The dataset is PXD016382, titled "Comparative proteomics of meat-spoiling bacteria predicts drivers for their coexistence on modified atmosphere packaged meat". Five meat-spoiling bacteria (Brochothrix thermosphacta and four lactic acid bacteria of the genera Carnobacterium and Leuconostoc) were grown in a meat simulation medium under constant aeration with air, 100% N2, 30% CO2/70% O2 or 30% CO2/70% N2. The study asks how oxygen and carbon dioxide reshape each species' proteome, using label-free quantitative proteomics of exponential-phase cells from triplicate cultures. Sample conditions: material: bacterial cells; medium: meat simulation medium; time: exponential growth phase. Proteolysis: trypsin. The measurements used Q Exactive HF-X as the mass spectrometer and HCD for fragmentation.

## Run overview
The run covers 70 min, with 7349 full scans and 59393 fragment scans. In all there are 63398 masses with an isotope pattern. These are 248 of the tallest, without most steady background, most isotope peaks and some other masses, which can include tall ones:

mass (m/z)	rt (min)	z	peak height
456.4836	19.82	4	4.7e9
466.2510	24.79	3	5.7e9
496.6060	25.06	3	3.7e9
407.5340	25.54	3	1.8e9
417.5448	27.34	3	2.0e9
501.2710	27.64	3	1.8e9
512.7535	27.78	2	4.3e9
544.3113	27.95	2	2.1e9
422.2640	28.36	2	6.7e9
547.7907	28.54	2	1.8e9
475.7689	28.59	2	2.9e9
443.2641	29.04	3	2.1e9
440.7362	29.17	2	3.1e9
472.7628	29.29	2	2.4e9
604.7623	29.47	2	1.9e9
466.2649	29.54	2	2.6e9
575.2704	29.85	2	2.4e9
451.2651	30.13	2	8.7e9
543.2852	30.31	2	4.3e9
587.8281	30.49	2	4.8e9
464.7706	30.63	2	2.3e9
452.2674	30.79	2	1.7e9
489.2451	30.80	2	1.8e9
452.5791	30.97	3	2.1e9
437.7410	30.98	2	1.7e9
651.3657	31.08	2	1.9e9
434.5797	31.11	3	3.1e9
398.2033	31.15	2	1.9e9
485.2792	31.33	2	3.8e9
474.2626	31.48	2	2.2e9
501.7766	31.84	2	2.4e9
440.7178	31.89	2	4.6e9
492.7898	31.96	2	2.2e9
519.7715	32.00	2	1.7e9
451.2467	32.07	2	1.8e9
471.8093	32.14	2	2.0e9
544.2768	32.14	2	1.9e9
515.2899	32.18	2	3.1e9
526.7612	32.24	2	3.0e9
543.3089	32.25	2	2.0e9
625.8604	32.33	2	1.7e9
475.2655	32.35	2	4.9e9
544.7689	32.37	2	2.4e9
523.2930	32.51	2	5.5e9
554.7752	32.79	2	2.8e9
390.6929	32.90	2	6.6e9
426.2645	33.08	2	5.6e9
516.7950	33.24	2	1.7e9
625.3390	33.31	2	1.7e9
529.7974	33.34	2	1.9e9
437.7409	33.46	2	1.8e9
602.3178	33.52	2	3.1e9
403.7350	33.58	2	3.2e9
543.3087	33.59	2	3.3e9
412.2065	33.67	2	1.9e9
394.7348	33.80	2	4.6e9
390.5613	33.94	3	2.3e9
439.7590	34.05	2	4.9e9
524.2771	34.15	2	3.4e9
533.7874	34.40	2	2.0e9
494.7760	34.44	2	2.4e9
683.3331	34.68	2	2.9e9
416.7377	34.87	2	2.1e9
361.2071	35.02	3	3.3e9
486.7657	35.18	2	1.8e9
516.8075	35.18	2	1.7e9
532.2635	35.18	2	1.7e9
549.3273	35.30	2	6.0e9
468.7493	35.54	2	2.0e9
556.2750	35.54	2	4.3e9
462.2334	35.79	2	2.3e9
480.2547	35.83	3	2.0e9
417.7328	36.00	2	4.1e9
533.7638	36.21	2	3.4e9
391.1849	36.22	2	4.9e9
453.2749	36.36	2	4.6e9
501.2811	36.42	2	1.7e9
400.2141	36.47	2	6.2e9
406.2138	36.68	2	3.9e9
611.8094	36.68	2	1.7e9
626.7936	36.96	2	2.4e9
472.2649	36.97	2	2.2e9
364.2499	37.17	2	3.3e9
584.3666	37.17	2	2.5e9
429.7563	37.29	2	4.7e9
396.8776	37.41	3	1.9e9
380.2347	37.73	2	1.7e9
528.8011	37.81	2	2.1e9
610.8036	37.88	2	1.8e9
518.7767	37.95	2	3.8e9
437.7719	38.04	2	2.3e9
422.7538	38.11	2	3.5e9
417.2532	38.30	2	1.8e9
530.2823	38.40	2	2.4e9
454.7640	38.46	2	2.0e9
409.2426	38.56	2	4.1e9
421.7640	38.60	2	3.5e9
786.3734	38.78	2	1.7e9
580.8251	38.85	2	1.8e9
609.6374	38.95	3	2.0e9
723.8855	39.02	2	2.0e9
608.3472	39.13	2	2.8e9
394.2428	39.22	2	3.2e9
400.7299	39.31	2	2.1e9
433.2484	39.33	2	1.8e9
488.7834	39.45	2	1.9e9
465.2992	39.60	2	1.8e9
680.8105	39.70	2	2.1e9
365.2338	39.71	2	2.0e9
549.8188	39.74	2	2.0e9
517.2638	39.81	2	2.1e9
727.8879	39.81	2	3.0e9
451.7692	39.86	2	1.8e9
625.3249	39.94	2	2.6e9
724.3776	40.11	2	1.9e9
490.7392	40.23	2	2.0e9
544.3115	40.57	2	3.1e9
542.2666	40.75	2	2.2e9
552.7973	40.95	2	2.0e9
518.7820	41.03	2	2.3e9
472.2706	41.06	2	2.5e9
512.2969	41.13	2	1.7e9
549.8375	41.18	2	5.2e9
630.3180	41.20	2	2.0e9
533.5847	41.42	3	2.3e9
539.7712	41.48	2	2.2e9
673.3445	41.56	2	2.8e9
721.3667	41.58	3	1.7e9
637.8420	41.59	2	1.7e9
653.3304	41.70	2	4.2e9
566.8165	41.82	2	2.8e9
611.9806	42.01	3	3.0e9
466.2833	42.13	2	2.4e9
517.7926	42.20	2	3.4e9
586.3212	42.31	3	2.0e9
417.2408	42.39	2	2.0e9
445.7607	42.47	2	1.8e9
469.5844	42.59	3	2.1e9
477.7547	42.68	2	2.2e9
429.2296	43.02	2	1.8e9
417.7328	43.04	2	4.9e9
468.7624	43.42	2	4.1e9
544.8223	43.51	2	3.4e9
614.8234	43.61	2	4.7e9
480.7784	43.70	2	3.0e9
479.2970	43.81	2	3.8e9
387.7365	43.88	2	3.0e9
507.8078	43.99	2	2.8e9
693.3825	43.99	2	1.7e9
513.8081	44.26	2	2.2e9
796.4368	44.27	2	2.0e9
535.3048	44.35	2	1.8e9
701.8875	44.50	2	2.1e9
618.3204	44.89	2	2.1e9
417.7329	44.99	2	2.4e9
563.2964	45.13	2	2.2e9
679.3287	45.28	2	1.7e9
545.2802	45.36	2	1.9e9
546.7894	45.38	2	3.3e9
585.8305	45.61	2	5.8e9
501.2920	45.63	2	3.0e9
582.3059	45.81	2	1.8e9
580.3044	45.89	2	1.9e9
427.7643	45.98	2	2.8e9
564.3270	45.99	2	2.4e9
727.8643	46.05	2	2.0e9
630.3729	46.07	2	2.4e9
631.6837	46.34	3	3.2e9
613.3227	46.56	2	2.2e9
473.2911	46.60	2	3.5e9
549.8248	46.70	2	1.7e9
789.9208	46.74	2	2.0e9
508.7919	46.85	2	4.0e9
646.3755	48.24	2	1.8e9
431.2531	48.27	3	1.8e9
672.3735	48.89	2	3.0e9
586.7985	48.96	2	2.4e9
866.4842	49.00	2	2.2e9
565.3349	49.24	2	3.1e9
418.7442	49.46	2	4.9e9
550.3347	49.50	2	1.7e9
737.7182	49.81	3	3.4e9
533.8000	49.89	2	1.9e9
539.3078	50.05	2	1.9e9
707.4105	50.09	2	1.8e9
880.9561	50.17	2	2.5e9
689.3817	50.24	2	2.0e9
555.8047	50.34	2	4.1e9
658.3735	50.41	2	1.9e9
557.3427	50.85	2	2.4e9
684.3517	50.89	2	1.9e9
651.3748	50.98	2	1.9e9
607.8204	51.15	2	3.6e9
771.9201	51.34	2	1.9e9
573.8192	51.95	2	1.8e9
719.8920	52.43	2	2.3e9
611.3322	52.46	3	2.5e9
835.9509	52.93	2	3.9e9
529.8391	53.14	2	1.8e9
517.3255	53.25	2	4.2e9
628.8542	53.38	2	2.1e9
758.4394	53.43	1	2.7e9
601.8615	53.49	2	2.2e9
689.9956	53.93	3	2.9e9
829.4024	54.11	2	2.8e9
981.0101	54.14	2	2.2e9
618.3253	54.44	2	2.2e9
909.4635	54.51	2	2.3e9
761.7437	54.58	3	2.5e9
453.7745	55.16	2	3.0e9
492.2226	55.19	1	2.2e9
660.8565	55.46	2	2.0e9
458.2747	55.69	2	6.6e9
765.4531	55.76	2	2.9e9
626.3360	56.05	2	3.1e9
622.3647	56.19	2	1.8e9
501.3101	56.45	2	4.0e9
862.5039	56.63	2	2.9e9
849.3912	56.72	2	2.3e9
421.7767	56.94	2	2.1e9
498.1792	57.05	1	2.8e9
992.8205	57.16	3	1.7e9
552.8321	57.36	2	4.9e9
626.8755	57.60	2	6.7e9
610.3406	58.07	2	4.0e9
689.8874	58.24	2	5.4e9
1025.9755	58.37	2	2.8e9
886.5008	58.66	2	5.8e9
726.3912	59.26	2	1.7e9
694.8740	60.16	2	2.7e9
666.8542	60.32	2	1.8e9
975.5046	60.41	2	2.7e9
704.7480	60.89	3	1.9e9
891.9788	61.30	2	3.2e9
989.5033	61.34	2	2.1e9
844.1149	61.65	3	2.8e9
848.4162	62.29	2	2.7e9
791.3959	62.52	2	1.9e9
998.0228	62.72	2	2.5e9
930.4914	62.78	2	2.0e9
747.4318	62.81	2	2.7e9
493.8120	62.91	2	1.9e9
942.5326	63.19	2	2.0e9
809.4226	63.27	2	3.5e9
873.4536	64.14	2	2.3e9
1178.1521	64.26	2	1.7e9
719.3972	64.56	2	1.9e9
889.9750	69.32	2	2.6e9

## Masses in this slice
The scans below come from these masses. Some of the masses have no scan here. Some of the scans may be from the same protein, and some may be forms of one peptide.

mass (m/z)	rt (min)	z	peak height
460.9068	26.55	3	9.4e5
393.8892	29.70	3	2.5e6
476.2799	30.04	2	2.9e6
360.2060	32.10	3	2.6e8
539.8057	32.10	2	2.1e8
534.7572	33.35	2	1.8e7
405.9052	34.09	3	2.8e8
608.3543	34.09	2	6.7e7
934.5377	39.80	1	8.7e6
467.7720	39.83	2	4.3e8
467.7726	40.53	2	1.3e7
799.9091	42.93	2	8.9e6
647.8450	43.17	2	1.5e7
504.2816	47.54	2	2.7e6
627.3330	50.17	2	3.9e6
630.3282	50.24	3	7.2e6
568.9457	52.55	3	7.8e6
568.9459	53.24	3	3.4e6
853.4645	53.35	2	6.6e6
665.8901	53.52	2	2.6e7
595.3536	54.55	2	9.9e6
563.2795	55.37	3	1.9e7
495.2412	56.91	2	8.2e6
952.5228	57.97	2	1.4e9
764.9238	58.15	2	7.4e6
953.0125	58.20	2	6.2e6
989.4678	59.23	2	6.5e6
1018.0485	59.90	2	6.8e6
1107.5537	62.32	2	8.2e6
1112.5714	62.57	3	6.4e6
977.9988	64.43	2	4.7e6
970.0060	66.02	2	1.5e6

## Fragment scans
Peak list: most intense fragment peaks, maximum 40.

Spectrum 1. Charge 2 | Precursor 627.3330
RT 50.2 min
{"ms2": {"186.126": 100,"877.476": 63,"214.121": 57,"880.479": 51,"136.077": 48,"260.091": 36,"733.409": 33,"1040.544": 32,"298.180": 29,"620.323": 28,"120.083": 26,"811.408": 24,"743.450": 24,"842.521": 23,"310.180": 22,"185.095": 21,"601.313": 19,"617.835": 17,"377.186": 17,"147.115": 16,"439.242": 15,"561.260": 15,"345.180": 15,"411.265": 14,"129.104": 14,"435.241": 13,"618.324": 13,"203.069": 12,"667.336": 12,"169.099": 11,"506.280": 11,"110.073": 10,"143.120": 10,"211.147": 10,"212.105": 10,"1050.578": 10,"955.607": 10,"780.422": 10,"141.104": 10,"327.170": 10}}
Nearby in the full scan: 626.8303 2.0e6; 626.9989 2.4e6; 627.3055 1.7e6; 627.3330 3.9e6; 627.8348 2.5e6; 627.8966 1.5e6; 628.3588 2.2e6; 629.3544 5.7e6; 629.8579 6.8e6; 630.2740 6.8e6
Matched peaks: 147.12 -> y1, 667.34 -> y5, 780.42 -> y6, 877.48 -> y7, 439.24 -> y7 2+, 1040.54 -> y8, 214.12 -> b2, 377.19 -> b3, 129.10 -> y1-H2O, 186.13 -> a2, 618.32 -> parent-H2O 2+, 211.15 -> PL internal, 136.08 -> Y immonium
Hits: {"NVYPLYDELK": "99%"}
From: RepB family plasmid replication initiator protein (KIJ07_04655, A0ABS7V2X4)

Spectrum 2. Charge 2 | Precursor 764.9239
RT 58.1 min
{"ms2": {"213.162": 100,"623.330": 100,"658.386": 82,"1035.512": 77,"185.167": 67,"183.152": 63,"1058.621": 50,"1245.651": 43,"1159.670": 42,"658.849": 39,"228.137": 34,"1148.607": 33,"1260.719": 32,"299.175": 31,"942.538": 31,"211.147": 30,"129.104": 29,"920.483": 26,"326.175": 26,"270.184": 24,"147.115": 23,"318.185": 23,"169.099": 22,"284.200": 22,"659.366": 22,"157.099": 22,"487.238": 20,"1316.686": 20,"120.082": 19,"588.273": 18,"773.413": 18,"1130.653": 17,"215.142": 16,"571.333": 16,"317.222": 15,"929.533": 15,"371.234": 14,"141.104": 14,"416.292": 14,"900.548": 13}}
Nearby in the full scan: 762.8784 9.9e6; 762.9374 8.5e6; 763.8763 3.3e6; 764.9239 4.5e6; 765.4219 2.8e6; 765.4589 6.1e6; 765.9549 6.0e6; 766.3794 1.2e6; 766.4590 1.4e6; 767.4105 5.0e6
Matched peaks: 147.12 -> y1, 658.39 -> y6, 773.41 -> y7, 920.48 -> y8, 1035.51 -> y9, 1148.61 -> y10, 1245.65 -> y11, 623.33 -> y11 2+, 1316.69 -> y12, 658.85 -> y12 2+, 213.16 -> b2, 284.20 -> b3, 129.10 -> y1-H2O, 185.17 -> a2, 141.10 -> AP-CO internal, 169.10 -> AP internal, 183.15 -> PI-CO internal, 211.15 -> PI internal, 215.14 -> TL internal, 326.18 -> PID internal, 588.27 -> PIDFD internal, 120.08 -> F immonium
Hits: {"LVAPIDFDPETLAK": "99%"}
From: Histidinol-phosphatase (hisJ, A0A9Q3T0C0)
Probably co-isolated: GVLTTGTEIEIVGLK (2+), giving 157.10 -> b2, 270.18 -> b3, 317.22 -> y3, 371.23 -> b4, 416.29 -> y4, 900.55 -> y8, 1058.62 -> y10, 1159.67 -> y11, 1260.72 -> y12

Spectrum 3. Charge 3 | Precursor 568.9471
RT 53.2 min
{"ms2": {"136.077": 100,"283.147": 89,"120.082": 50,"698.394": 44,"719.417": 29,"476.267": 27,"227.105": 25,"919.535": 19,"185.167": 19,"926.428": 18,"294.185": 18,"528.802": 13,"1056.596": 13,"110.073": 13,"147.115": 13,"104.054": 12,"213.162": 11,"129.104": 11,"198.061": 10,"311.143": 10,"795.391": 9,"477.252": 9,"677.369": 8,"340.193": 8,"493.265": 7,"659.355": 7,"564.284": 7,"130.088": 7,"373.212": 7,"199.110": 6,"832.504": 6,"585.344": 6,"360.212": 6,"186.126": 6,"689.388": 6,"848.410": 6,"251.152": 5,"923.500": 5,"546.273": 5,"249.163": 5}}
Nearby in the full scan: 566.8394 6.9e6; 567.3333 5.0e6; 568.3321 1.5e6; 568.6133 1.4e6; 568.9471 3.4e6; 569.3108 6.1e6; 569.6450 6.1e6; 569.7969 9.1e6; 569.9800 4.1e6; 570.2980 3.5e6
Matched peaks: 147.12 -> y1, 373.21 -> y3, 848.41 -> y7, 129.10 -> y1-H2O, 130.09 -> y1-NH3, 104.05 -> M immonium, 110.07 -> H immonium
Hits: {"MM(ox)LDVHLMVMNPEK at M+1": "15%", "MMLDVHLM(ox)VMNPEK at M+1": "5%", "MMLDVHLMVM(ox)NPEK at M+1": "5%"}
From: Ribulose-phosphate 3-epimerase (rpe, A0A9Q3SYJ6), if the peptide is right

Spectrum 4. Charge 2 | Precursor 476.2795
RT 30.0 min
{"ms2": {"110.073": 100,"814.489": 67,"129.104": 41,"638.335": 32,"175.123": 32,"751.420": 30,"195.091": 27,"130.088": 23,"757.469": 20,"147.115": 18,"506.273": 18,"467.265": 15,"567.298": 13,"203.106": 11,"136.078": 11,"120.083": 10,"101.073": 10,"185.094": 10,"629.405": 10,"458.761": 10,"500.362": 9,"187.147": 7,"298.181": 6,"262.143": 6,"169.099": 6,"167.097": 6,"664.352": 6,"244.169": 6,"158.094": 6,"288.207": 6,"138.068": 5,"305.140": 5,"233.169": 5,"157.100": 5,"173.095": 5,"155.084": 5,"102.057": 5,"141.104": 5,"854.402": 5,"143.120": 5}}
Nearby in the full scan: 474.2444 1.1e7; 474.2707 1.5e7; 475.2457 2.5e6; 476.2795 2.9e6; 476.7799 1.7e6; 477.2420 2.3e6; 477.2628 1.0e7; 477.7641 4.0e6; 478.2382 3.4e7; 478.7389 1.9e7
Matched peaks: 175.12 -> y1, 288.21 -> y2, 500.36 -> y4, 629.41 -> y5, 757.47 -> y6, 814.49 -> y7, 195.09 -> b2, 664.35 -> b6, 158.09 -> y1-NH3, 305.14 -> b3-H2O, 167.10 -> a2, 101.07 -> Q immonium, 102.06 -> E immonium, 110.07 -> H immonium
Hits: {"HGQEVLIR": "99%"}
From: Myoglobin (MB, P68082, Equus caballus), a common contaminant

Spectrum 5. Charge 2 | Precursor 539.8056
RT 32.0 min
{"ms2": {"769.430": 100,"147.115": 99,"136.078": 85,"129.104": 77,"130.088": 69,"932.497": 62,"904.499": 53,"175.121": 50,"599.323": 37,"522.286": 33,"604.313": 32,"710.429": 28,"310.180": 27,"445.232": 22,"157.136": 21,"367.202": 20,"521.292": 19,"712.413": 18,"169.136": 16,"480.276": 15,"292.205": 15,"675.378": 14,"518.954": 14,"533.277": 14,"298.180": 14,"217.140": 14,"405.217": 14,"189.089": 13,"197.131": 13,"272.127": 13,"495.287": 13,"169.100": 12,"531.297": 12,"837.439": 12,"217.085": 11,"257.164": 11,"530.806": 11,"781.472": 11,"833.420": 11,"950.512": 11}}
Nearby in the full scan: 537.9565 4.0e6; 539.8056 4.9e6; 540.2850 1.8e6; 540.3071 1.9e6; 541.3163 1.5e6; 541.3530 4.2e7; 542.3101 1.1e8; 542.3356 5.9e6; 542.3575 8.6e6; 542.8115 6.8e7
Matched peaks: 147.12 -> y1, 310.18 -> y2, 367.20 -> y3, 599.32 -> b5, 712.41 -> b6, 769.43 -> b7, 932.50 -> b8, 129.10 -> y1-H2O, 130.09 -> y1-NH3, 157.14 -> a2, 904.50 -> a8, 531.30 -> parent-NH3 2+, 136.08 -> Y immonium
Hits: {"AIREELGYK": "99%"}
From: Ribulose-phosphate 3-epimerase (rpe, A0A9Q3SYJ6)
Probably co-isolated: RPIITEASM(ox)AQTER (3+), giving 175.12 -> y1, 405.22 -> y3, 533.28 -> y4, 604.31 -> y5, 710.43 -> b6, 781.47 -> b7

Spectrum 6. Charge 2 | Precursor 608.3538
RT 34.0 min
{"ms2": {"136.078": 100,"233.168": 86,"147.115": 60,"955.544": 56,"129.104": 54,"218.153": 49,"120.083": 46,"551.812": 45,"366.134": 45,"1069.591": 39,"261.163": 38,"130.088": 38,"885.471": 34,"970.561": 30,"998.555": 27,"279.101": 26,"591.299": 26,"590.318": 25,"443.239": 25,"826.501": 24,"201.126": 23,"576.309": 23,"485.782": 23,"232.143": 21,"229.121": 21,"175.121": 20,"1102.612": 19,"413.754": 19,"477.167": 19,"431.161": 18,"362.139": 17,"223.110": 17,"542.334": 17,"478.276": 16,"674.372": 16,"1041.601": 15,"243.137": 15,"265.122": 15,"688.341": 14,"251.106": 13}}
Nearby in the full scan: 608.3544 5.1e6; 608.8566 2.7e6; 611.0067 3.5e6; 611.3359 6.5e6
Matched peaks: 147.12 -> y1, 218.15 -> y2, 542.33 -> y5, 826.50 -> y7, 413.75 -> y7 2+, 955.54 -> y8, 478.28 -> y8 2+, 1102.61 -> y9, 551.81 -> y9 2+, 261.16 -> b2, 674.37 -> b5, 885.47 -> b7, 443.24 -> b7 2+, 998.56 -> b8, 1069.59 -> b9, 129.10 -> y1-H2O, 130.09 -> y1-NH3, 201.13 -> y2-NH3, 233.17 -> a2, 970.56 -> a8, 1041.60 -> a9, 120.08 -> F immonium
Hits: {"LFEQRPNIAK": "99%"}
From: Glutamyl-tRNA(Gln) amidotransferase subunit A (gatA, A0ABM9VA41)

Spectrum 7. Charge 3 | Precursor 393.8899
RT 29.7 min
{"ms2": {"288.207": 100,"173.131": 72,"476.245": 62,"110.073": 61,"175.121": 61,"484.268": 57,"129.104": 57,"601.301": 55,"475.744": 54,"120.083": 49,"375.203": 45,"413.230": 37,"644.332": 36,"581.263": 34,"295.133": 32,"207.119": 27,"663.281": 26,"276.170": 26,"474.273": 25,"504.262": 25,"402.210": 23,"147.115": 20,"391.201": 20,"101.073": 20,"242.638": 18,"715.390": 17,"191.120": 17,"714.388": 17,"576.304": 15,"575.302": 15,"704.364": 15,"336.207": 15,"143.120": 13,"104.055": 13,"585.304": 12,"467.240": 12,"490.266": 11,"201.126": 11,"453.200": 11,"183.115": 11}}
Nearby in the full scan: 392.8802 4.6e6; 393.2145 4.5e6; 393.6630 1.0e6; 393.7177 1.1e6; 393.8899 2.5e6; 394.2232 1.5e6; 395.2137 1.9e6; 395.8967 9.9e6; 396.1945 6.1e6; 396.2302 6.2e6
Matched peaks: 147.12 -> y1, 644.33 -> y6, 391.20 -> y7 2+, 490.27 -> y9 2+, 201.13 -> b2, 129.10 -> y1-H2O, 183.12 -> b2-H2O, 173.13 -> a2, 110.07 -> H immonium
Hits: {"TVVVHPGDEVK": "90%"}
From: L-ascorbate 6-phosphate lactonase (ulaG, A0A9Q3SXH8)
Probably co-isolated: ARFEAQVAER (3+), giving 175.12 -> y1, 375.20 -> y3, 474.27 -> y4, 504.26 -> b4, 575.30 -> b5

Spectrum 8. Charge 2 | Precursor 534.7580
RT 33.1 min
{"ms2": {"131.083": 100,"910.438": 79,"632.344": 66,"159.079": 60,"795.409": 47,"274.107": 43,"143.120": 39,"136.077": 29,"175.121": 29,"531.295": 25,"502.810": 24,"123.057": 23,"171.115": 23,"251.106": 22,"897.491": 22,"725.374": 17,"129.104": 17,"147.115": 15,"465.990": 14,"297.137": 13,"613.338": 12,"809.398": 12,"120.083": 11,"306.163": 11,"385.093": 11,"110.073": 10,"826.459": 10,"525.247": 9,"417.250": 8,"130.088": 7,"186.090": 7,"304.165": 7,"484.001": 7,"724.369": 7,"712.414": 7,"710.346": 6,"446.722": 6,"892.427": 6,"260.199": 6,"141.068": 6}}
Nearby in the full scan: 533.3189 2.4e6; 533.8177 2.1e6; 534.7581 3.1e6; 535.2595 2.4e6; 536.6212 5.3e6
Matched peaks: 175.12 -> y1, 304.17 -> y2, 417.25 -> y3, 531.30 -> y4, 632.34 -> y5, 795.41 -> y6, 910.44 -> y7, 159.08 -> b2, 274.11 -> b3, 892.43 -> y7-H2O, 446.72 -> y7-H2O 2+, 141.07 -> b2-H2O, 131.08 -> a2, 136.08 -> Y immonium
Hits: {"SADYTNLER": "99%"}
From: Ribulose-phosphate 3-epimerase (rpe, A0A9Q3SYJ6)

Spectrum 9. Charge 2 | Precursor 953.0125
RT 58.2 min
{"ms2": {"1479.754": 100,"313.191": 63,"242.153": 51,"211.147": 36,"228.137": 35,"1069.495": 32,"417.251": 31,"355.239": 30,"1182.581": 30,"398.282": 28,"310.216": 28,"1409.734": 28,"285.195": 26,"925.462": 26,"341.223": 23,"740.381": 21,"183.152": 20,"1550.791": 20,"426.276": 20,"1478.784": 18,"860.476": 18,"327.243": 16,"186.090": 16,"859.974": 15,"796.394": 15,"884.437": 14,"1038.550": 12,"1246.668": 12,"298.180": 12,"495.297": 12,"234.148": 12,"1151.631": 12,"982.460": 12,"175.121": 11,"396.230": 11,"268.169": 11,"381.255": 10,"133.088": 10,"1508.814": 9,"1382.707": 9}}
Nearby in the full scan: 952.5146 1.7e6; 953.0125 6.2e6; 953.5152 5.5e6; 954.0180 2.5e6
Matched peaks: 175.12 -> y1, 417.25 -> y3, 796.39 -> y6, 982.46 -> y8, 1069.50 -> y9, 1182.58 -> y10, 1382.71 -> y12, 1479.75 -> y13, 740.38 -> y13 2+, 1550.79 -> y14, 242.15 -> b3, 355.24 -> b4, 426.28 -> b5, 327.24 -> a4, 398.28 -> a5, 298.18 -> PSI internal
Hits: {"AGIIAPSILSADYTN(deam)LER": "98%"}
From: Ribulose-phosphate 3-epimerase (rpe, A0A9Q3SYJ6)

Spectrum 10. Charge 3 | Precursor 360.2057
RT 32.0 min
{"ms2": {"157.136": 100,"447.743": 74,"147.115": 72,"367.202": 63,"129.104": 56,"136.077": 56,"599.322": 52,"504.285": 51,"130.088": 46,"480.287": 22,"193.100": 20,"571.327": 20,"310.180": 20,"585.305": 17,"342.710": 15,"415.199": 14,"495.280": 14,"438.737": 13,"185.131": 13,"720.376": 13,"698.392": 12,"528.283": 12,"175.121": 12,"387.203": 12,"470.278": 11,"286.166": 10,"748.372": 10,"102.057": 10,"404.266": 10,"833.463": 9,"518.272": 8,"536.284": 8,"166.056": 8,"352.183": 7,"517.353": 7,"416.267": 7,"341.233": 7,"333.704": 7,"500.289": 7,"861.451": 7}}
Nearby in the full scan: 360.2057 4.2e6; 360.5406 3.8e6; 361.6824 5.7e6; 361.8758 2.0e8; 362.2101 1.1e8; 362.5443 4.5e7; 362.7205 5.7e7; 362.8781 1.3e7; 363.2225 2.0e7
The same neutral mass as scan 5, at another charge and at about the same time. Recurring here: scan 5's b5, y1, y2 and y3.
Matched peaks: 147.12 -> y1, 310.18 -> y2, 367.20 -> y3, 480.29 -> y4, 447.74 -> y7 2+, 504.29 -> y8 2+, 185.13 -> b2, 341.23 -> b3, 470.28 -> b4, 599.32 -> b5, 129.10 -> y1-H2O, 130.09 -> y1-NH3, 438.74 -> y7-H2O 2+, 495.28 -> y8-H2O 2+, 157.14 -> a2, 571.33 -> a5, 415.20 -> REE internal, 528.28 -> IREE internal, 102.06 -> E immonium, 136.08 -> Y immonium
Hits: {"AIREELGYK": "99%"}
From: Ribulose-phosphate 3-epimerase (rpe, A0A9Q3SYJ6)

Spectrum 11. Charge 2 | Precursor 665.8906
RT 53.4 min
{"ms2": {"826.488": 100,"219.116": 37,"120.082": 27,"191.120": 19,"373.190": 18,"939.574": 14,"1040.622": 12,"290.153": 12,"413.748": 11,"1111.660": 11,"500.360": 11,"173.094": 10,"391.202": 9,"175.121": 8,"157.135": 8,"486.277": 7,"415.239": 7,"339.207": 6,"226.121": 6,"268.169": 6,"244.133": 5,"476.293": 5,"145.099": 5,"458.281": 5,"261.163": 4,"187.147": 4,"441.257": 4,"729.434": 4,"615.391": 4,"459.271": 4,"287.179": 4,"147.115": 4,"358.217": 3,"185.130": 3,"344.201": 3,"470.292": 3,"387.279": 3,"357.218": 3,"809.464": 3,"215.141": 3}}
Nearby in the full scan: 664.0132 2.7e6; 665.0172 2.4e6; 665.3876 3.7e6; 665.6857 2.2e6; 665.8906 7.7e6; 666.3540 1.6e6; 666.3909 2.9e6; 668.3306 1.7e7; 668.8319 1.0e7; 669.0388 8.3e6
Matched peaks: 175.12 -> y1, 387.28 -> y3, 500.36 -> y4, 615.39 -> y5, 729.43 -> y6, 826.49 -> y7, 413.75 -> y7 2+, 939.57 -> y8, 470.29 -> y8 2+, 1040.62 -> y9, 1111.66 -> y10, 219.12 -> b2, 290.15 -> b3, 391.20 -> b4, 809.46 -> y7-NH3, 373.19 -> b4-H2O, 486.28 -> b5-H2O, 191.12 -> a2, 145.10 -> AT-CO internal, 173.09 -> AT internal, 187.15 -> TL-CO internal, 215.14 -> TL internal, 226.12 -> AAT-H2O internal, 244.13 -> AAT internal, 357.22 -> AATL internal, 120.08 -> F immonium
Hits: {"FAATLPNDIVIR at M+1": "99%"}
From: Histidinol-phosphatase (hisJ, A0A9Q3T0C0)

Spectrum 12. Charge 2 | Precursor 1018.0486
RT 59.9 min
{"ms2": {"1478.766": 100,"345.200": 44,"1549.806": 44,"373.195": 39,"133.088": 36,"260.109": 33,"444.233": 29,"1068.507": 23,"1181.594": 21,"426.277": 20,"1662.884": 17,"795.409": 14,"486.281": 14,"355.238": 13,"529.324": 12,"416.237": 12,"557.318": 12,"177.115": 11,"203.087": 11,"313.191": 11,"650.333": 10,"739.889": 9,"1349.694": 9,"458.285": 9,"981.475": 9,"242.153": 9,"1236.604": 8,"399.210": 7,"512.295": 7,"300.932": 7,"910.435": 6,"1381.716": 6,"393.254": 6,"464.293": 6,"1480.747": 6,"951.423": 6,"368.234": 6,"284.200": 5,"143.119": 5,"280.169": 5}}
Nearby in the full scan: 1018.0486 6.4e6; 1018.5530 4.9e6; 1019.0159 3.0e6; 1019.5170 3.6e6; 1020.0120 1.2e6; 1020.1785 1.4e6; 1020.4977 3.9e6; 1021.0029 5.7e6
Matched peaks: 795.41 -> y6, 910.44 -> y7, 981.48 -> y8, 1068.51 -> y9, 1181.59 -> y10, 1381.72 -> y12, 1478.77 -> y13, 739.89 -> y13 2+, 1549.81 -> y14, 1662.88 -> y15, 203.09 -> b2, 260.11 -> b3, 373.20 -> b4, 486.28 -> b5, 557.32 -> b6, 345.20 -> a4, 458.29 -> a5, 529.32 -> a6, 242.15 -> AGI internal, 284.20 -> GII internal, 355.24 -> AGII internal
Hits: {"MAGIIAPSILSADYTNLER": "99%"}
From: Ribulose-phosphate 3-epimerase (rpe, A0A9Q3SYJ6)

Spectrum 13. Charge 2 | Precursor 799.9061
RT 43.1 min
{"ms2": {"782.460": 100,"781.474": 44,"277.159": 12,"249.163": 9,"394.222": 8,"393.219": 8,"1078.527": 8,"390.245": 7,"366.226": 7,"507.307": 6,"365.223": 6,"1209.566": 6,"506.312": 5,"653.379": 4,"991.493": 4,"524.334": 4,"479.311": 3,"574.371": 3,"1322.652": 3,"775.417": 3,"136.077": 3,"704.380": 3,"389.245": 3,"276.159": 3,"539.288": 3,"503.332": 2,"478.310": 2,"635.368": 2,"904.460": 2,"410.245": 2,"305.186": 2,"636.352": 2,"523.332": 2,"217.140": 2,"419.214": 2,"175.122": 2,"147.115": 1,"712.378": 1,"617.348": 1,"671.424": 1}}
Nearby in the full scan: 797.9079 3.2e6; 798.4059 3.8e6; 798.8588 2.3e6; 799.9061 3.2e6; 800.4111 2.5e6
Matched peaks: 175.12 -> y1, 617.35 -> y5, 704.38 -> y6, 775.42 -> y7, 904.46 -> y8, 991.49 -> y9, 1078.53 -> y10, 1209.57 -> y11, 1322.65 -> y12, 277.16 -> b2, 390.25 -> b3, 249.16 -> a2, 136.08 -> Y immonium
Hits: {"YIIMSSEASSNLQR": "99%"}
From: Glutamyl-tRNA(Gln) amidotransferase subunit A (gatA, A0ABM9VA41)

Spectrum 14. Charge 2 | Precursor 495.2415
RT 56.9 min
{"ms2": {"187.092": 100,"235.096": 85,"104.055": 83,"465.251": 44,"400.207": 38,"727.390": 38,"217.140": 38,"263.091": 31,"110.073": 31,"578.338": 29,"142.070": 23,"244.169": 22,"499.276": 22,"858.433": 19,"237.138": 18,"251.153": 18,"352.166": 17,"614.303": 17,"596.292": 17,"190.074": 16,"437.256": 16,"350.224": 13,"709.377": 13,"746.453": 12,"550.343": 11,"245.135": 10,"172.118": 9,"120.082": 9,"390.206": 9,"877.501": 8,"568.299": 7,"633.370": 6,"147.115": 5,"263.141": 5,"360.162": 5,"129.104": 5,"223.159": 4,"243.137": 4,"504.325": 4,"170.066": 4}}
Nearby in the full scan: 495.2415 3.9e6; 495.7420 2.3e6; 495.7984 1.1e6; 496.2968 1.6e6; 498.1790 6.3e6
Matched peaks: 400.21 -> y3, 499.28 -> y4, 614.30 -> y5, 727.39 -> y6, 858.43 -> y7, 263.09 -> b2, 245.14 -> y2-H2O, 596.29 -> y5-H2O, 709.38 -> y6-H2O, 235.10 -> a2, 223.16 -> HL-CO internal, 237.14 -> VH internal, 251.15 -> HL internal, 350.22 -> VHL internal, 352.17 -> DVH internal, 360.16 -> MLD internal, 465.25 -> LDVH internal, 104.06 -> M immonium, 110.07 -> H immonium
Hits: {"MMLDVHLM": "99%"}
From: Ribulose-phosphate 3-epimerase (rpe, A0A9Q3SYJ6)

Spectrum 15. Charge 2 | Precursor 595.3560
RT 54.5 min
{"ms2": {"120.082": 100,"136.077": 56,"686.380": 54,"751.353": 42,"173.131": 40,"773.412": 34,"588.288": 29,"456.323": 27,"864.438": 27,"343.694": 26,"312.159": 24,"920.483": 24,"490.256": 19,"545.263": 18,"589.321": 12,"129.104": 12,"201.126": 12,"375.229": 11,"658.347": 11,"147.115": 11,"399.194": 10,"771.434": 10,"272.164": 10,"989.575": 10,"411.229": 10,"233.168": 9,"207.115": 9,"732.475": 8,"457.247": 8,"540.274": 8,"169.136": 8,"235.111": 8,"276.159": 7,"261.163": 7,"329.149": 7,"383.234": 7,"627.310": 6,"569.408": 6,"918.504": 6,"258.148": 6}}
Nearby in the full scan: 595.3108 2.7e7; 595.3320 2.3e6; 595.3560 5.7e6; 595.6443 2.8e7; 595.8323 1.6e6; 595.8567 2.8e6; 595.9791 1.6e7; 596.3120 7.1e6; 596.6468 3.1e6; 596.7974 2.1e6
Matched peaks: 147.12 -> y1, 456.32 -> y4, 569.41 -> y5, 732.48 -> y6, 989.58 -> y8, 201.13 -> b2, 129.10 -> y1-H2O, 312.16 -> b3-H2O, 173.13 -> a2, 136.08 -> Y immonium
Hits: {"SIEQYLPIVK": "90%"}
From: RepB family plasmid replication initiator protein (KIJ07_04655, A0ABS7V2X4)
Probably co-isolated: KNDVMYLFSPVDVEK (3+), giving 276.16 -> y2, 375.23 -> y3, 457.25 -> b4, 490.26 -> y4, 588.29 -> b5, 686.38 -> y6, 751.35 -> b6, 773.41 -> y7, 864.44 -> b7, 920.48 -> y8

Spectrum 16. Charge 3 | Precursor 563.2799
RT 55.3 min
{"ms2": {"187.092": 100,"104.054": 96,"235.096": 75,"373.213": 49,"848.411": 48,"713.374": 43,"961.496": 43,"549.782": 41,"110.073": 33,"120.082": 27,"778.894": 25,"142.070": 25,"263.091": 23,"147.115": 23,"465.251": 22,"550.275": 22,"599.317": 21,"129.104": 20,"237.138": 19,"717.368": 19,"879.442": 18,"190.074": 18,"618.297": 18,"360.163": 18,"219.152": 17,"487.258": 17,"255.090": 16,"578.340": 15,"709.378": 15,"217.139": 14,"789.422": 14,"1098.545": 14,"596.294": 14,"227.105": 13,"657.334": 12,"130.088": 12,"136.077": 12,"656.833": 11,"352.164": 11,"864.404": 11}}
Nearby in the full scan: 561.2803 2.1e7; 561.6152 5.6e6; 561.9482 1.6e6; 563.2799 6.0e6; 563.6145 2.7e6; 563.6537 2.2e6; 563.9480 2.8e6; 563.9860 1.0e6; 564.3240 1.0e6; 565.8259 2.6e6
Matched peaks: 147.12 -> y1, 373.21 -> y3, 487.26 -> y4, 618.30 -> y5, 717.37 -> y6, 848.41 -> y7, 961.50 -> y8, 549.78 -> y9 2+, 599.32 -> y10 2+, 656.83 -> y11 2+, 713.37 -> y12 2+, 778.89 -> y13 2+, 263.09 -> b2, 129.10 -> y1-H2O, 130.09 -> y1-NH3, 235.10 -> a2, 227.11 -> PE internal, 237.14 -> VH internal, 352.16 -> DVH internal, 360.16 -> MLD internal, 465.25 -> LDVH internal, 104.05 -> M immonium, 110.07 -> H immonium, 657.33 -> y11 2+ iso1
Hits: {"MMLDVHLMVMNPEK": "99%"}
From: Ribulose-phosphate 3-epimerase (rpe, A0A9Q3SYJ6)

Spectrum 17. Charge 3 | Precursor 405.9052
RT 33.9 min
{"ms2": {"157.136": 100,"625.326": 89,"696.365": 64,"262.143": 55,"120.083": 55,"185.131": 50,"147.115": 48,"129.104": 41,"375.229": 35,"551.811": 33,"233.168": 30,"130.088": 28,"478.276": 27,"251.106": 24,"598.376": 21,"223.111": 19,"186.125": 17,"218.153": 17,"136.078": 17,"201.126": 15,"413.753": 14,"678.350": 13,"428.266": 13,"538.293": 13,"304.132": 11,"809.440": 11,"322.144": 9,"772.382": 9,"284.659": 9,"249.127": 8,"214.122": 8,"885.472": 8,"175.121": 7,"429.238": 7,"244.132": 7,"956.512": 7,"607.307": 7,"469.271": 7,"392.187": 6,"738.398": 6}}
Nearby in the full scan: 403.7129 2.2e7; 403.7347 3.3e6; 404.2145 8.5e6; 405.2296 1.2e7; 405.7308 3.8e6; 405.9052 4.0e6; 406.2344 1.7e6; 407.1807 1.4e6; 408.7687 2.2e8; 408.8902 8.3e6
Same neutral mass as scan 6, in a different charge state and at about the same time. The peaks in common include that scan's b7, y1, y2, y7 2+, y8 2+ and y9 2+.
Matched peaks: 147.12 -> y1, 218.15 -> y2, 413.75 -> y7 2+, 478.28 -> y8 2+, 551.81 -> y9 2+, 885.47 -> b7, 129.10 -> y1-H2O, 130.09 -> y1-NH3, 201.13 -> y2-NH3, 469.27 -> y8-H2O 2+, 233.17 -> a2, 120.08 -> F immonium
Hits: {"LFEQRPNIAK": "99%"}
From: Glutamyl-tRNA(Gln) amidotransferase subunit A (gatA, A0ABM9VA41)

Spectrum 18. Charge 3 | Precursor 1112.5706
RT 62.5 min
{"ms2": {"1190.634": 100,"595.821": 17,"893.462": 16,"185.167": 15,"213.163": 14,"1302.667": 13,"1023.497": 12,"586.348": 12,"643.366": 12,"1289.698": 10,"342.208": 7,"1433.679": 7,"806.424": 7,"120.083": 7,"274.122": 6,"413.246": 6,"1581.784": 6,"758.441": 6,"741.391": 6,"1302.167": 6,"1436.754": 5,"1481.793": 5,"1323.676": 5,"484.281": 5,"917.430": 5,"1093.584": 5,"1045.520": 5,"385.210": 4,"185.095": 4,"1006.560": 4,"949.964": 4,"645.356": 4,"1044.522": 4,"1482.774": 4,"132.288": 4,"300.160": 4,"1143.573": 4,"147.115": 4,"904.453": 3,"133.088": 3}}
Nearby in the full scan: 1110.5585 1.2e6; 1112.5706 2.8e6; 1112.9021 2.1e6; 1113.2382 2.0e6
Matched peaks: 147.12 -> y1, 586.35 -> y5, 643.37 -> y6, 806.42 -> y7, 893.46 -> y8, 1006.56 -> y9, 1093.58 -> y10, 1190.63 -> y11, 595.82 -> y11 2+, 1289.70 -> y12, 645.36 -> y12 2+, 213.16 -> b2, 342.21 -> b3, 413.25 -> b4, 484.28 -> b5, 741.39 -> b8, 904.45 -> b9, 1481.79 -> b14, 949.96 -> b18 2+, 1023.50 -> b19 2+, 185.17 -> a2, 185.10 -> PS internal, 300.16 -> VEA internal, 385.21 -> PSIS internal, 120.08 -> F immonium
Hits: {"LVEAAGAEYLHIDVMDGNFVPSISYGPGWVK at M+1": "90%"}
From: Ribulose-phosphate 3-epimerase (rpe, A0A9Q3SYJ6)

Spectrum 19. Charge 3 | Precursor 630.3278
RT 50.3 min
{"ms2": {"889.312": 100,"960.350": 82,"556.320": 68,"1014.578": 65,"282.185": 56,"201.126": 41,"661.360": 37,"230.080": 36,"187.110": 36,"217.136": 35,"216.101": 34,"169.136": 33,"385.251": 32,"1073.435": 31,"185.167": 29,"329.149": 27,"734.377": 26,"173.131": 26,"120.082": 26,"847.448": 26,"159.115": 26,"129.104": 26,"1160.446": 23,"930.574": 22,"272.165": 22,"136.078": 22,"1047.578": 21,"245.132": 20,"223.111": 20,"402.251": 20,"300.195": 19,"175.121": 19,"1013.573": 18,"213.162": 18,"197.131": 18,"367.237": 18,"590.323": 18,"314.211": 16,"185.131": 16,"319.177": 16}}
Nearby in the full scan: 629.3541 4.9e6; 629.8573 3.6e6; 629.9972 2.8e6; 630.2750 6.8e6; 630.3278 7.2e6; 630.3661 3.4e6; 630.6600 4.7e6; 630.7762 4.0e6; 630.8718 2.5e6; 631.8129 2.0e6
Matched peaks: 590.32 -> y5, 661.36 -> y6, 216.10 -> b2, 129.10 -> y1-H2O, 120.08 -> F immonium
Hits: {"TNFTQHALSDIAELNSK": "60%"}
From: a variant or close relative of RepB family plasmid replication initiator protein (KIJ07_04655, A0ABS7V2X4), if the peptide is right

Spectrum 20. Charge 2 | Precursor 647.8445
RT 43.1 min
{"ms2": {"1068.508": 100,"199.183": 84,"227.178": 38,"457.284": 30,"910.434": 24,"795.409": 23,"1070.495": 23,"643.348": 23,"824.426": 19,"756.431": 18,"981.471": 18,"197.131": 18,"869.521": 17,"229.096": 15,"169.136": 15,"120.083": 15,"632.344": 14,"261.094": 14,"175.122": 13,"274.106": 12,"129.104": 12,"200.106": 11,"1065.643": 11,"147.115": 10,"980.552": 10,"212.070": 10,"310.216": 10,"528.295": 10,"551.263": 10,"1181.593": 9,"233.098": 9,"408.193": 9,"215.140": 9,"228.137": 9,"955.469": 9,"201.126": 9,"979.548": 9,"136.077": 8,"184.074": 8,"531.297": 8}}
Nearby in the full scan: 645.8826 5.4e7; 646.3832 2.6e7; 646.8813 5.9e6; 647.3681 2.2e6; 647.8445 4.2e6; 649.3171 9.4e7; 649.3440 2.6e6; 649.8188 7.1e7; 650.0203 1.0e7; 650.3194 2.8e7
Against scan 8, this peptide measures about 226.17 Da heavier. The peaks in common include that scan's y1, y4, y5, y6 and y7.
Matched peaks: 175.12 -> y1, 531.30 -> y4, 632.34 -> y5, 795.41 -> y6, 910.43 -> y7, 981.47 -> y8, 1068.51 -> y9, 1181.59 -> y10, 227.18 -> b2, 199.18 -> a2, 201.13 -> LS internal, 228.14 -> NL internal, 274.11 -> SAD internal, 136.08 -> Y immonium
Hits: {"ILSADYTNLER": "99%"}
From: Ribulose-phosphate 3-epimerase (rpe, A0A9Q3SYJ6)

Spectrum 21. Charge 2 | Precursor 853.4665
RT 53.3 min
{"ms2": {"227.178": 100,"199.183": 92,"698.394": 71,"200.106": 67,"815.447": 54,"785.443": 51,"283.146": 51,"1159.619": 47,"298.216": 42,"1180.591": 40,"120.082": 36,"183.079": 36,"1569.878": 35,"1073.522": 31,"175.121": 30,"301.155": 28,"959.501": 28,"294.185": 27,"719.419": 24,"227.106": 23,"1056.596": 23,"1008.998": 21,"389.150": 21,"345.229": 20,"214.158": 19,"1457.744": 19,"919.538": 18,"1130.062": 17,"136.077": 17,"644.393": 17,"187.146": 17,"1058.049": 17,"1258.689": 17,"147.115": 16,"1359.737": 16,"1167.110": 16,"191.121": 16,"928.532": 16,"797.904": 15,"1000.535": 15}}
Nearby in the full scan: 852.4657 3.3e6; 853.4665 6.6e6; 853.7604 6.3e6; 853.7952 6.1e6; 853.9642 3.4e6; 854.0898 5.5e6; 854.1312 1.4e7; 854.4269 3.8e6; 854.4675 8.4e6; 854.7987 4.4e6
Matched peaks: 147.12 -> y1, 294.19 -> y2, 719.42 -> y6, 919.54 -> y8, 1056.60 -> y9, 698.39 -> y12 2+, 283.15 -> a2, 120.08 -> F immonium, 136.08 -> Y immonium
Hits: {"YFPEIHSLPQTVFK": "90%"}
From: Histidinol-phosphatase (hisJ, A0A9Q3T0C0)

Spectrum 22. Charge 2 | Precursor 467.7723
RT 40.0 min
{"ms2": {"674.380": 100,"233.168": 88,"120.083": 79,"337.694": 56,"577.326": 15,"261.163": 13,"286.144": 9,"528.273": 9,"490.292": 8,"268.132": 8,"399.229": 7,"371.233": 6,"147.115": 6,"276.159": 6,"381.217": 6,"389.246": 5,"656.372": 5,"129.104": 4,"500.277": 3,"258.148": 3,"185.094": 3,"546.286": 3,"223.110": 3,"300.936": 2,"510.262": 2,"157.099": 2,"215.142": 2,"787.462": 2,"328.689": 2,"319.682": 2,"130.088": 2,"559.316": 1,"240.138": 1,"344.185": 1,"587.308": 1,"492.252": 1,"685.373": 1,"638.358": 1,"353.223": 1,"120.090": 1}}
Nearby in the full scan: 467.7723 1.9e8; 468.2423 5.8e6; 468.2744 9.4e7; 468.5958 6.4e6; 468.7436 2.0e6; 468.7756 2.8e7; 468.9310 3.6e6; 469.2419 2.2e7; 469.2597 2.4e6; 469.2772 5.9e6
Matched peaks: 147.12 -> y1, 276.16 -> y2, 389.25 -> y3, 490.29 -> y4, 577.33 -> y5, 674.38 -> y6, 337.69 -> y6 2+, 787.46 -> y7, 261.16 -> b2, 129.10 -> y1-H2O, 130.09 -> y1-NH3, 258.15 -> y2-H2O, 371.23 -> y3-H2O, 559.32 -> y5-H2O, 656.37 -> y6-H2O, 328.69 -> y6-H2O 2+, 233.17 -> a2, 157.10 -> PS-CO internal, 185.09 -> PS internal, 215.14 -> TI internal, 268.13 -> PST-H2O internal, 286.14 -> PST internal, 344.19 -> TIE internal, 399.23 -> LPST internal, 528.27 -> PSTIE internal, 120.08 -> F immonium
Hits: {"FLPSTIEK": "99%"}
From: Ribulose-phosphate 3-epimerase (rpe, A0A9Q3SYJ6)

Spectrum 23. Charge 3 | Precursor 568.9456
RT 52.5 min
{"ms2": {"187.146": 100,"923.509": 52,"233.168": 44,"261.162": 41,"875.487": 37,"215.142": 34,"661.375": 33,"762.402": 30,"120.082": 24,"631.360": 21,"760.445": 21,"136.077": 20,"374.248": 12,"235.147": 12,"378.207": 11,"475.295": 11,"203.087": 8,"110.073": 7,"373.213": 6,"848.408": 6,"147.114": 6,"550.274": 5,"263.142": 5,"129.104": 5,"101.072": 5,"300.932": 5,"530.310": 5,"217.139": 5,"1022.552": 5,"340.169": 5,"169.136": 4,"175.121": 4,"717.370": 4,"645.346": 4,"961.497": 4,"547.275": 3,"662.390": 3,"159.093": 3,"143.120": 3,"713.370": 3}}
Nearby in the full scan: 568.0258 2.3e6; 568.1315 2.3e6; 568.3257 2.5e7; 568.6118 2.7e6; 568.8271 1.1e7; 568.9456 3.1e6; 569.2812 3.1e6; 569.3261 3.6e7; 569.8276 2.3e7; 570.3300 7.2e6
Matched peaks: 147.11 -> y1, 373.21 -> y3, 717.37 -> y6, 848.41 -> y7, 961.50 -> y8, 713.37 -> y12 2+, 129.10 -> y1-H2O, 547.28 -> parent-CH4SO 3+, 110.07 -> H immonium
Hits: {"MM(ox)LDVHLMVMNPEK at M+1": "45%", "M(ox)MLDVHLMVMNPEK at M+1": "35%"}
From: Ribulose-phosphate 3-epimerase (rpe, A0A9Q3SYJ6), if the peptide is right

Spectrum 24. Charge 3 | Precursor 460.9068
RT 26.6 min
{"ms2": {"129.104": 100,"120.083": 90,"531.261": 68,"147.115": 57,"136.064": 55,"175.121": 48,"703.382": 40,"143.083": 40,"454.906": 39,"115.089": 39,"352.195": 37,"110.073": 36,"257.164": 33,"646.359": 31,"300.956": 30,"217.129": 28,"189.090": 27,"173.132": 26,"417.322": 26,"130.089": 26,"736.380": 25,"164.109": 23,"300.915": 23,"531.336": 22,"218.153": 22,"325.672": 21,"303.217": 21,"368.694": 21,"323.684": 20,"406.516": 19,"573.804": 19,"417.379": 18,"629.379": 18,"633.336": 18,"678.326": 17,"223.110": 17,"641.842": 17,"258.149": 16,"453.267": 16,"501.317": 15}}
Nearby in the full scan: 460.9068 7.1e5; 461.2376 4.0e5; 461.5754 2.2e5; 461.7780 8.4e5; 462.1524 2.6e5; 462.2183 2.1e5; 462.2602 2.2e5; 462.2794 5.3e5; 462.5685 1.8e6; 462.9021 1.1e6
Matched peaks: 175.12 -> y1, 303.22 -> y2, 531.34 -> y4, 646.36 -> y5, 323.68 -> y5 2+, 703.38 -> y6, 352.20 -> y6 2+, 531.26 -> b5, 678.33 -> b6, 257.16 -> y4-H2O 2+, 454.91 -> parent-H2O 3+, 120.08 -> F immonium
Hits: {"TRSEGFGDEVKR": "90%"}
From: Glutamyl-tRNA(Gln) amidotransferase subunit A (gatA, A0ABM9VA41)

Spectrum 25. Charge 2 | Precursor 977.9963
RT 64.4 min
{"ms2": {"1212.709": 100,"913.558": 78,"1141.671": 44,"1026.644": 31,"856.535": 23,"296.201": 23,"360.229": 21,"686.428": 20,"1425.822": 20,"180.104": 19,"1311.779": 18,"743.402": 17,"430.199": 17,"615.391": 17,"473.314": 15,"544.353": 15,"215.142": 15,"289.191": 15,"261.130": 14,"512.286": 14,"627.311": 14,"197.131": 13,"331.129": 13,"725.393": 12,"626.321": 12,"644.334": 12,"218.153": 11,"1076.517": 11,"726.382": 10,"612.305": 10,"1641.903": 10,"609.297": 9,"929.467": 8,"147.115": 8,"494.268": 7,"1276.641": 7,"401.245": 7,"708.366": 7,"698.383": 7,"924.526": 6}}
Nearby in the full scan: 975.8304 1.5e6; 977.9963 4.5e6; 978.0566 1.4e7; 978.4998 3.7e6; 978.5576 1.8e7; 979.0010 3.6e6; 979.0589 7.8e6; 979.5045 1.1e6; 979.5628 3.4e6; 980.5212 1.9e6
Matched peaks: 147.12 -> y1, 512.29 -> y4, 627.31 -> y5, 1076.52 -> y10, 1276.64 -> y12, 261.13 -> b2, 197.13 -> b2-CH4SO
Hits: {"IM(ox)LGTFSLSAGAYDAFFK": "90%"}
From: Glutamyl-tRNA(Gln) amidotransferase subunit A (gatA, A0ABM9VA41)
Probably co-isolated: LTVSENVADLGGLAAALAAAK (2+), giving 215.14 -> b2, 218.15 -> y2, 289.19 -> y3, 360.23 -> y4, 401.25 -> b4, 473.31 -> y5, 544.35 -> y6, 615.39 -> y7, 644.33 -> b6, 686.43 -> y8, 743.40 -> b7, 856.54 -> y10, 913.56 -> y11, 929.47 -> b9, 1026.64 -> y12, 1141.67 -> y13, 1212.71 -> y14, 1311.78 -> y15, 1425.82 -> y16, 1641.90 -> y18

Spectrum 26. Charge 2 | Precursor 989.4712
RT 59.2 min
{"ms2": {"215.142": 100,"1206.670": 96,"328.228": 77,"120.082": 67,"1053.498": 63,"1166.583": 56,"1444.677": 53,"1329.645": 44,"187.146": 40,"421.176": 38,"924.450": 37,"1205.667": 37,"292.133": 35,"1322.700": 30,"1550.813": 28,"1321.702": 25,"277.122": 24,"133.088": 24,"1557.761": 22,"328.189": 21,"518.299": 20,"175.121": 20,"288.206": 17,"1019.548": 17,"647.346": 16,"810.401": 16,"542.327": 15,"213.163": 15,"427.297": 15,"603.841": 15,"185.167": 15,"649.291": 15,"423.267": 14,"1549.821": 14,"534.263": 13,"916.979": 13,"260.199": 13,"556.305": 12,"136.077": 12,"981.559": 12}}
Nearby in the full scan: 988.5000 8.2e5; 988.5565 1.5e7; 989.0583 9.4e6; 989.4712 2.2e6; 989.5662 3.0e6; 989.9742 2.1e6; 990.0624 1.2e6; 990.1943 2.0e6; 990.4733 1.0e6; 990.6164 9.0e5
Matched peaks: 175.12 -> y1, 288.21 -> y2, 518.30 -> y4, 647.35 -> y5, 810.40 -> y6, 924.45 -> y7, 1053.50 -> y8, 1166.58 -> y9, 1329.65 -> y10, 1444.68 -> y11, 1557.76 -> y12, 292.13 -> b3, 421.18 -> b4, 534.26 -> b5, 649.29 -> b6, 277.12 -> FE internal, 120.08 -> F immonium, 136.08 -> Y immonium
Hits: {"SGFELDYLENYETELR": "99%"}
From: Histidinol-phosphatase (hisJ, A0A9Q3T0C0)

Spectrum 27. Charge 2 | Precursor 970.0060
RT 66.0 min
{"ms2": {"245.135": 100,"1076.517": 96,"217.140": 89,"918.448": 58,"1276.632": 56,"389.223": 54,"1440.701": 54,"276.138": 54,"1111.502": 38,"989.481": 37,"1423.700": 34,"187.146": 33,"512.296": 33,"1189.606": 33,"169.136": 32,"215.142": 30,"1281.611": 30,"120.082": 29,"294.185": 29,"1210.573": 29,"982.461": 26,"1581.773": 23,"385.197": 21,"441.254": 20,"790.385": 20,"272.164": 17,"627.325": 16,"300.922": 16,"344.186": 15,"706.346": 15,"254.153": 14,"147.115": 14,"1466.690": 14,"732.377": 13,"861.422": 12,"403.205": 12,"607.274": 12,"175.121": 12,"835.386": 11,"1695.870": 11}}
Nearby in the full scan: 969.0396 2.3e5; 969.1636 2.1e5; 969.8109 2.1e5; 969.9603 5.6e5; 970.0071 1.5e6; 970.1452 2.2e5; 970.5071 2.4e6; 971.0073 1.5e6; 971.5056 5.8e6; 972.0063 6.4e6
Relative to scan 25, the neutral mass is about 15.98 Da lighter. Recurring here: that scan's y1, y4, y5, y10 and y12.
Matched peaks: 147.12 -> y1, 294.19 -> y2, 441.25 -> y3, 512.30 -> y4, 627.33 -> y5, 790.39 -> y6, 861.42 -> y7, 918.45 -> y8, 989.48 -> y9, 1076.52 -> y10, 1189.61 -> y11, 1276.63 -> y12, 1423.70 -> y13, 1581.77 -> y15, 245.14 -> b2, 732.38 -> b7-H2O, 217.14 -> a2, 254.15 -> LGT-H2O internal, 272.16 -> LGT internal, 403.21 -> MLGT internal, 120.08 -> F immonium
Hits: {"IMLGTFSLSAGAYDAFFK": "90%"}
From: Glutamyl-tRNA(Gln) amidotransferase subunit A (gatA, A0ABM9VA41)
Probably co-isolated: TLEEGQAVEFEVETSDR (2+), giving 175.12 -> y1, 215.14 -> b2, 344.19 -> b3, 607.27 -> y5, 706.35 -> y6, 835.39 -> y7, 982.46 -> y8, 1111.50 -> y9, 1210.57 -> y10, 1281.61 -> y11, 1466.69 -> y13

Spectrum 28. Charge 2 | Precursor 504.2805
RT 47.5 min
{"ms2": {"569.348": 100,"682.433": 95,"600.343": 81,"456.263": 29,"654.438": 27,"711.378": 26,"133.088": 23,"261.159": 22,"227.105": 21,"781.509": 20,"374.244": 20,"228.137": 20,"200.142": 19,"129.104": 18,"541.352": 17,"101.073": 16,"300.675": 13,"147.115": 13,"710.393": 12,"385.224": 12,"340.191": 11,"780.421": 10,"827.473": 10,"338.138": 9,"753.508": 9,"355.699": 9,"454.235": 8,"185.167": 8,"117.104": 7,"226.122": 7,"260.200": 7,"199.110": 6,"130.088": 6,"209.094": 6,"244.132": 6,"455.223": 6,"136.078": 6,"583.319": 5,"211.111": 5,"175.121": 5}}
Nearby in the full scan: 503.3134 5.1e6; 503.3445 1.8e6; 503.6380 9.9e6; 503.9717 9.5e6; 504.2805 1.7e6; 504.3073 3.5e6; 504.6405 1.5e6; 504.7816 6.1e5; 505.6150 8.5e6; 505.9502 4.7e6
Matched peaks: 147.12 -> y1, 260.20 -> y2, 780.42 -> y6, 228.14 -> b2, 130.09 -> y1-NH3, 211.11 -> b2-NH3, 200.14 -> a2, 136.08 -> Y immonium
Hits: {"NLEDLYIK": "90%"}
From: Glutamyl-tRNA(Gln) amidotransferase subunit A (gatA, A0ABM9VA41)

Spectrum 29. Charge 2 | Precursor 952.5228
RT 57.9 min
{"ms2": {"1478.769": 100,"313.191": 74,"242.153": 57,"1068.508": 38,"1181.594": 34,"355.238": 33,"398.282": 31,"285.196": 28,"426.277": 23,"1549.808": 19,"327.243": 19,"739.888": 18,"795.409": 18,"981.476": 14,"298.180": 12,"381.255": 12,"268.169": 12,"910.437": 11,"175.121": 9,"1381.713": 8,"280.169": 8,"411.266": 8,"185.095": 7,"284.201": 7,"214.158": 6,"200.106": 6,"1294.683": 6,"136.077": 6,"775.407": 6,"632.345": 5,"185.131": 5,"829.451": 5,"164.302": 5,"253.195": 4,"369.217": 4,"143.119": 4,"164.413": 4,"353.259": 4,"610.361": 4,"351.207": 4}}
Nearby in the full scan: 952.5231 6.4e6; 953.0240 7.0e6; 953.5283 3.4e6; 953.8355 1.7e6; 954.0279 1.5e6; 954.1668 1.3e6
Relative to scan 9, the neutral mass is about 0.98 Da lighter. Recurring here: that scan's b3, b4, b5 and y1. Shifted by that mass: that scan's y6 to 795.41, y8 to 981.48, y9 to 1068.51, y10 to 1181.59, y12 to 1381.71.
Matched peaks: 175.12 -> y1, 632.35 -> y5, 795.41 -> y6, 910.44 -> y7, 981.48 -> y8, 1068.51 -> y9, 1181.59 -> y10, 1294.68 -> y11, 1381.71 -> y12, 1478.77 -> y13, 739.89 -> y13 2+, 1549.81 -> y14, 775.41 -> y14 2+, 242.15 -> b3, 355.24 -> b4, 426.28 -> b5, 610.36 -> b7, 214.16 -> a3, 327.24 -> a4, 398.28 -> a5, 185.10 -> PS internal, 185.13 -> IA internal, 280.17 -> PSI-H2O internal, 284.20 -> GII internal, 298.18 -> PSI internal, 369.22 -> IAPS internal, 411.27 -> PSIL internal, 136.08 -> Y immonium
Hits: {"AGIIAPSILSADYTNLER": "99%"}
From: Ribulose-phosphate 3-epimerase (rpe, A0A9Q3SYJ6)

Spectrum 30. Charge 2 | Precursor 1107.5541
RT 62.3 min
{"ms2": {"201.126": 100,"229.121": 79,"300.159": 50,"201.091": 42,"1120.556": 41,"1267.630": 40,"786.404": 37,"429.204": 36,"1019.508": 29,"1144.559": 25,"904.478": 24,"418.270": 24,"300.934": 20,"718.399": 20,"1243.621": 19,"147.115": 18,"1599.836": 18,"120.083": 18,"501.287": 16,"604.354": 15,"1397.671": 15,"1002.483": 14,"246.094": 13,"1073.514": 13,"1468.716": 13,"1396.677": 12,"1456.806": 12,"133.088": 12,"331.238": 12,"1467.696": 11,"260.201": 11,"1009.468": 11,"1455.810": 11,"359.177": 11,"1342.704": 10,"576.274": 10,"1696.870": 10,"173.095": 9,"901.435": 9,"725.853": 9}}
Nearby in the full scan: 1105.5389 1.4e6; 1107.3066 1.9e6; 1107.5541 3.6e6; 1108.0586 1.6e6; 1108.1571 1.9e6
Matched peaks: nothing assigned
Hits: no confident match

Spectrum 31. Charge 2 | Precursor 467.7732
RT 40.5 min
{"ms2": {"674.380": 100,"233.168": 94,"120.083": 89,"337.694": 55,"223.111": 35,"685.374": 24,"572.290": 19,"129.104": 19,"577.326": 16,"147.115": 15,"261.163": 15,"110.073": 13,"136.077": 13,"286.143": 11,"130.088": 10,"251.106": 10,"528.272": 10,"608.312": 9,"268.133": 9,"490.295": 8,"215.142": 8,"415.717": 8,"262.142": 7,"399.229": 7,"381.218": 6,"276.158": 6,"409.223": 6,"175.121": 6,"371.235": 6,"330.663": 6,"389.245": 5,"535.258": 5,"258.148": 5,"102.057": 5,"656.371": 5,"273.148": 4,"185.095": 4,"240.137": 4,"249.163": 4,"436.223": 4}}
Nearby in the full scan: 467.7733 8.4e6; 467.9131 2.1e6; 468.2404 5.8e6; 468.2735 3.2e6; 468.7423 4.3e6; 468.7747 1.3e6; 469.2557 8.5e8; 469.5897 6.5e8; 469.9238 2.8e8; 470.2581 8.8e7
The same precursor as scan 22 and at about the same time. The peaks in common include scan 22's b2, y1, y2, y3, y4, y5, y6 and y6 2+.
Matched peaks: 147.12 -> y1, 276.16 -> y2, 389.25 -> y3, 490.30 -> y4, 577.33 -> y5, 674.38 -> y6, 337.69 -> y6 2+, 261.16 -> b2, 129.10 -> y1-H2O, 130.09 -> y1-NH3, 258.15 -> y2-H2O, 371.24 -> y3-H2O, 656.37 -> y6-H2O, 233.17 -> a2, 185.10 -> PS internal, 215.14 -> TI internal, 268.13 -> PST-H2O internal, 286.14 -> PST internal, 399.23 -> LPST internal, 528.27 -> PSTIE internal, 102.06 -> E immonium, 120.08 -> F immonium
Hits: {"FLPSTIEK": "99%"}
From: Ribulose-phosphate 3-epimerase (rpe, A0A9Q3SYJ6)

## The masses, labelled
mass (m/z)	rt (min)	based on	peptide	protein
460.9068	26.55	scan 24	TRSEGFGDEVKR	gatA
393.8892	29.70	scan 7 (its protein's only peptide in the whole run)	TVVVHPGDEVK	ulaG (rests on one peptide)
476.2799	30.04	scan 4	HGQEVLIR	MB of Equus caballus, a contaminant
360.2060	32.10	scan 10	AIREELGYK	rpe
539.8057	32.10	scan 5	AIREELGYK	rpe
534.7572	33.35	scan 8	SADYTNLER	rpe
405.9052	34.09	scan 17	LFEQRPNIAK	gatA
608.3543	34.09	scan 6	LFEQRPNIAK	gatA
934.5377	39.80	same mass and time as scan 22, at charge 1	FLPSTIEK	rpe
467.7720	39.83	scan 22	FLPSTIEK	rpe
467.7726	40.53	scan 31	FLPSTIEK	rpe
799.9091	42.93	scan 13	YIIMSSEASSNLQR	gatA
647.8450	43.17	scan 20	ILSADYTNLER	rpe
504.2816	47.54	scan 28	NLEDLYIK	gatA
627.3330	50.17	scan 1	NVYPLYDELK	RepB family plasmid replication initiator protein (A0ABS7V2X4)
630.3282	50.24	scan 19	TNFTQHALSDIAELNSK (uncertain)	a variant or close relative of RepB family plasmid replication initiator protein (A0ABS7V2X4), if the peptide is right
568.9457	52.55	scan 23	MM(ox)LDVHLMVMNPEK at M+1 (only a guess)	rpe, if the peptide is right
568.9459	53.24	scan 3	MM(ox)LDVHLMVMNPEK at M+1 (only a guess)	rpe, if the peptide is right
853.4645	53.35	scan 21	YFPEIHSLPQTVFK	hisJ
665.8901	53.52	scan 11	FAATLPNDIVIR at M+1	hisJ
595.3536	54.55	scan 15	SIEQYLPIVK	RepB family plasmid replication initiator protein (A0ABS7V2X4)
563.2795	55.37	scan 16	MMLDVHLMVMNPEK	rpe
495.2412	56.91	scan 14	MMLDVHLM	rpe
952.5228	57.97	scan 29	AGIIAPSILSADYTNLER	rpe
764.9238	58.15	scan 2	LVAPIDFDPETLAK	hisJ
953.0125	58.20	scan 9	AGIIAPSILSADYTN(deam)LER	rpe
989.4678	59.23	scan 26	SGFELDYLENYETELR	hisJ
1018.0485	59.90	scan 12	MAGIIAPSILSADYTNLER	rpe
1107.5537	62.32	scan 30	not assigned	-
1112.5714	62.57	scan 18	LVEAAGAEYLHIDVMDGNFVPSISYGPGWVK at M+1	rpe
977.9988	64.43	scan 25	IM(ox)LGTFSLSAGAYDAFFK	gatA
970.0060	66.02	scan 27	IMLGTFSLSAGAYDAFFK	gatA

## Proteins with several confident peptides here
- Scans 1 and 15: 2 peptides of RepB family plasmid replication initiator protein (KIJ07_04655, A0ABS7V2X4). These scans cover residues 325-334 and 368-377 of its 384 residues. Scan 19 may belong here too.
- Scans 2, 11, 21 and 26: 4 peptides of Histidinol-phosphatase (hisJ, A0A9Q3T0C0). These scans cover residues 91-106, 132-159 and 171-182 of its 283 residues.
- Scans 5, 8, 9, 10, 12, 14, 16, 18, 20, 22, 29 and 31: 9 peptides of Ribulose-phosphate 3-epimerase (rpe, A0A9Q3SYJ6). These scans cover residues 1-19, 23-53, 61-74, 148-155 and 161-169 of its 218 residues. Scans 3 and 23 may belong here too.
- Scans 6, 13, 17, 24, 25, 27 and 28: 5 peptides of Glutamyl-tRNA(Gln) amidotransferase subunit A (gatA, A0ABM9VA41). These scans cover residues 309-322, 337-356, 358-375 and 477-486 of its 488 residues.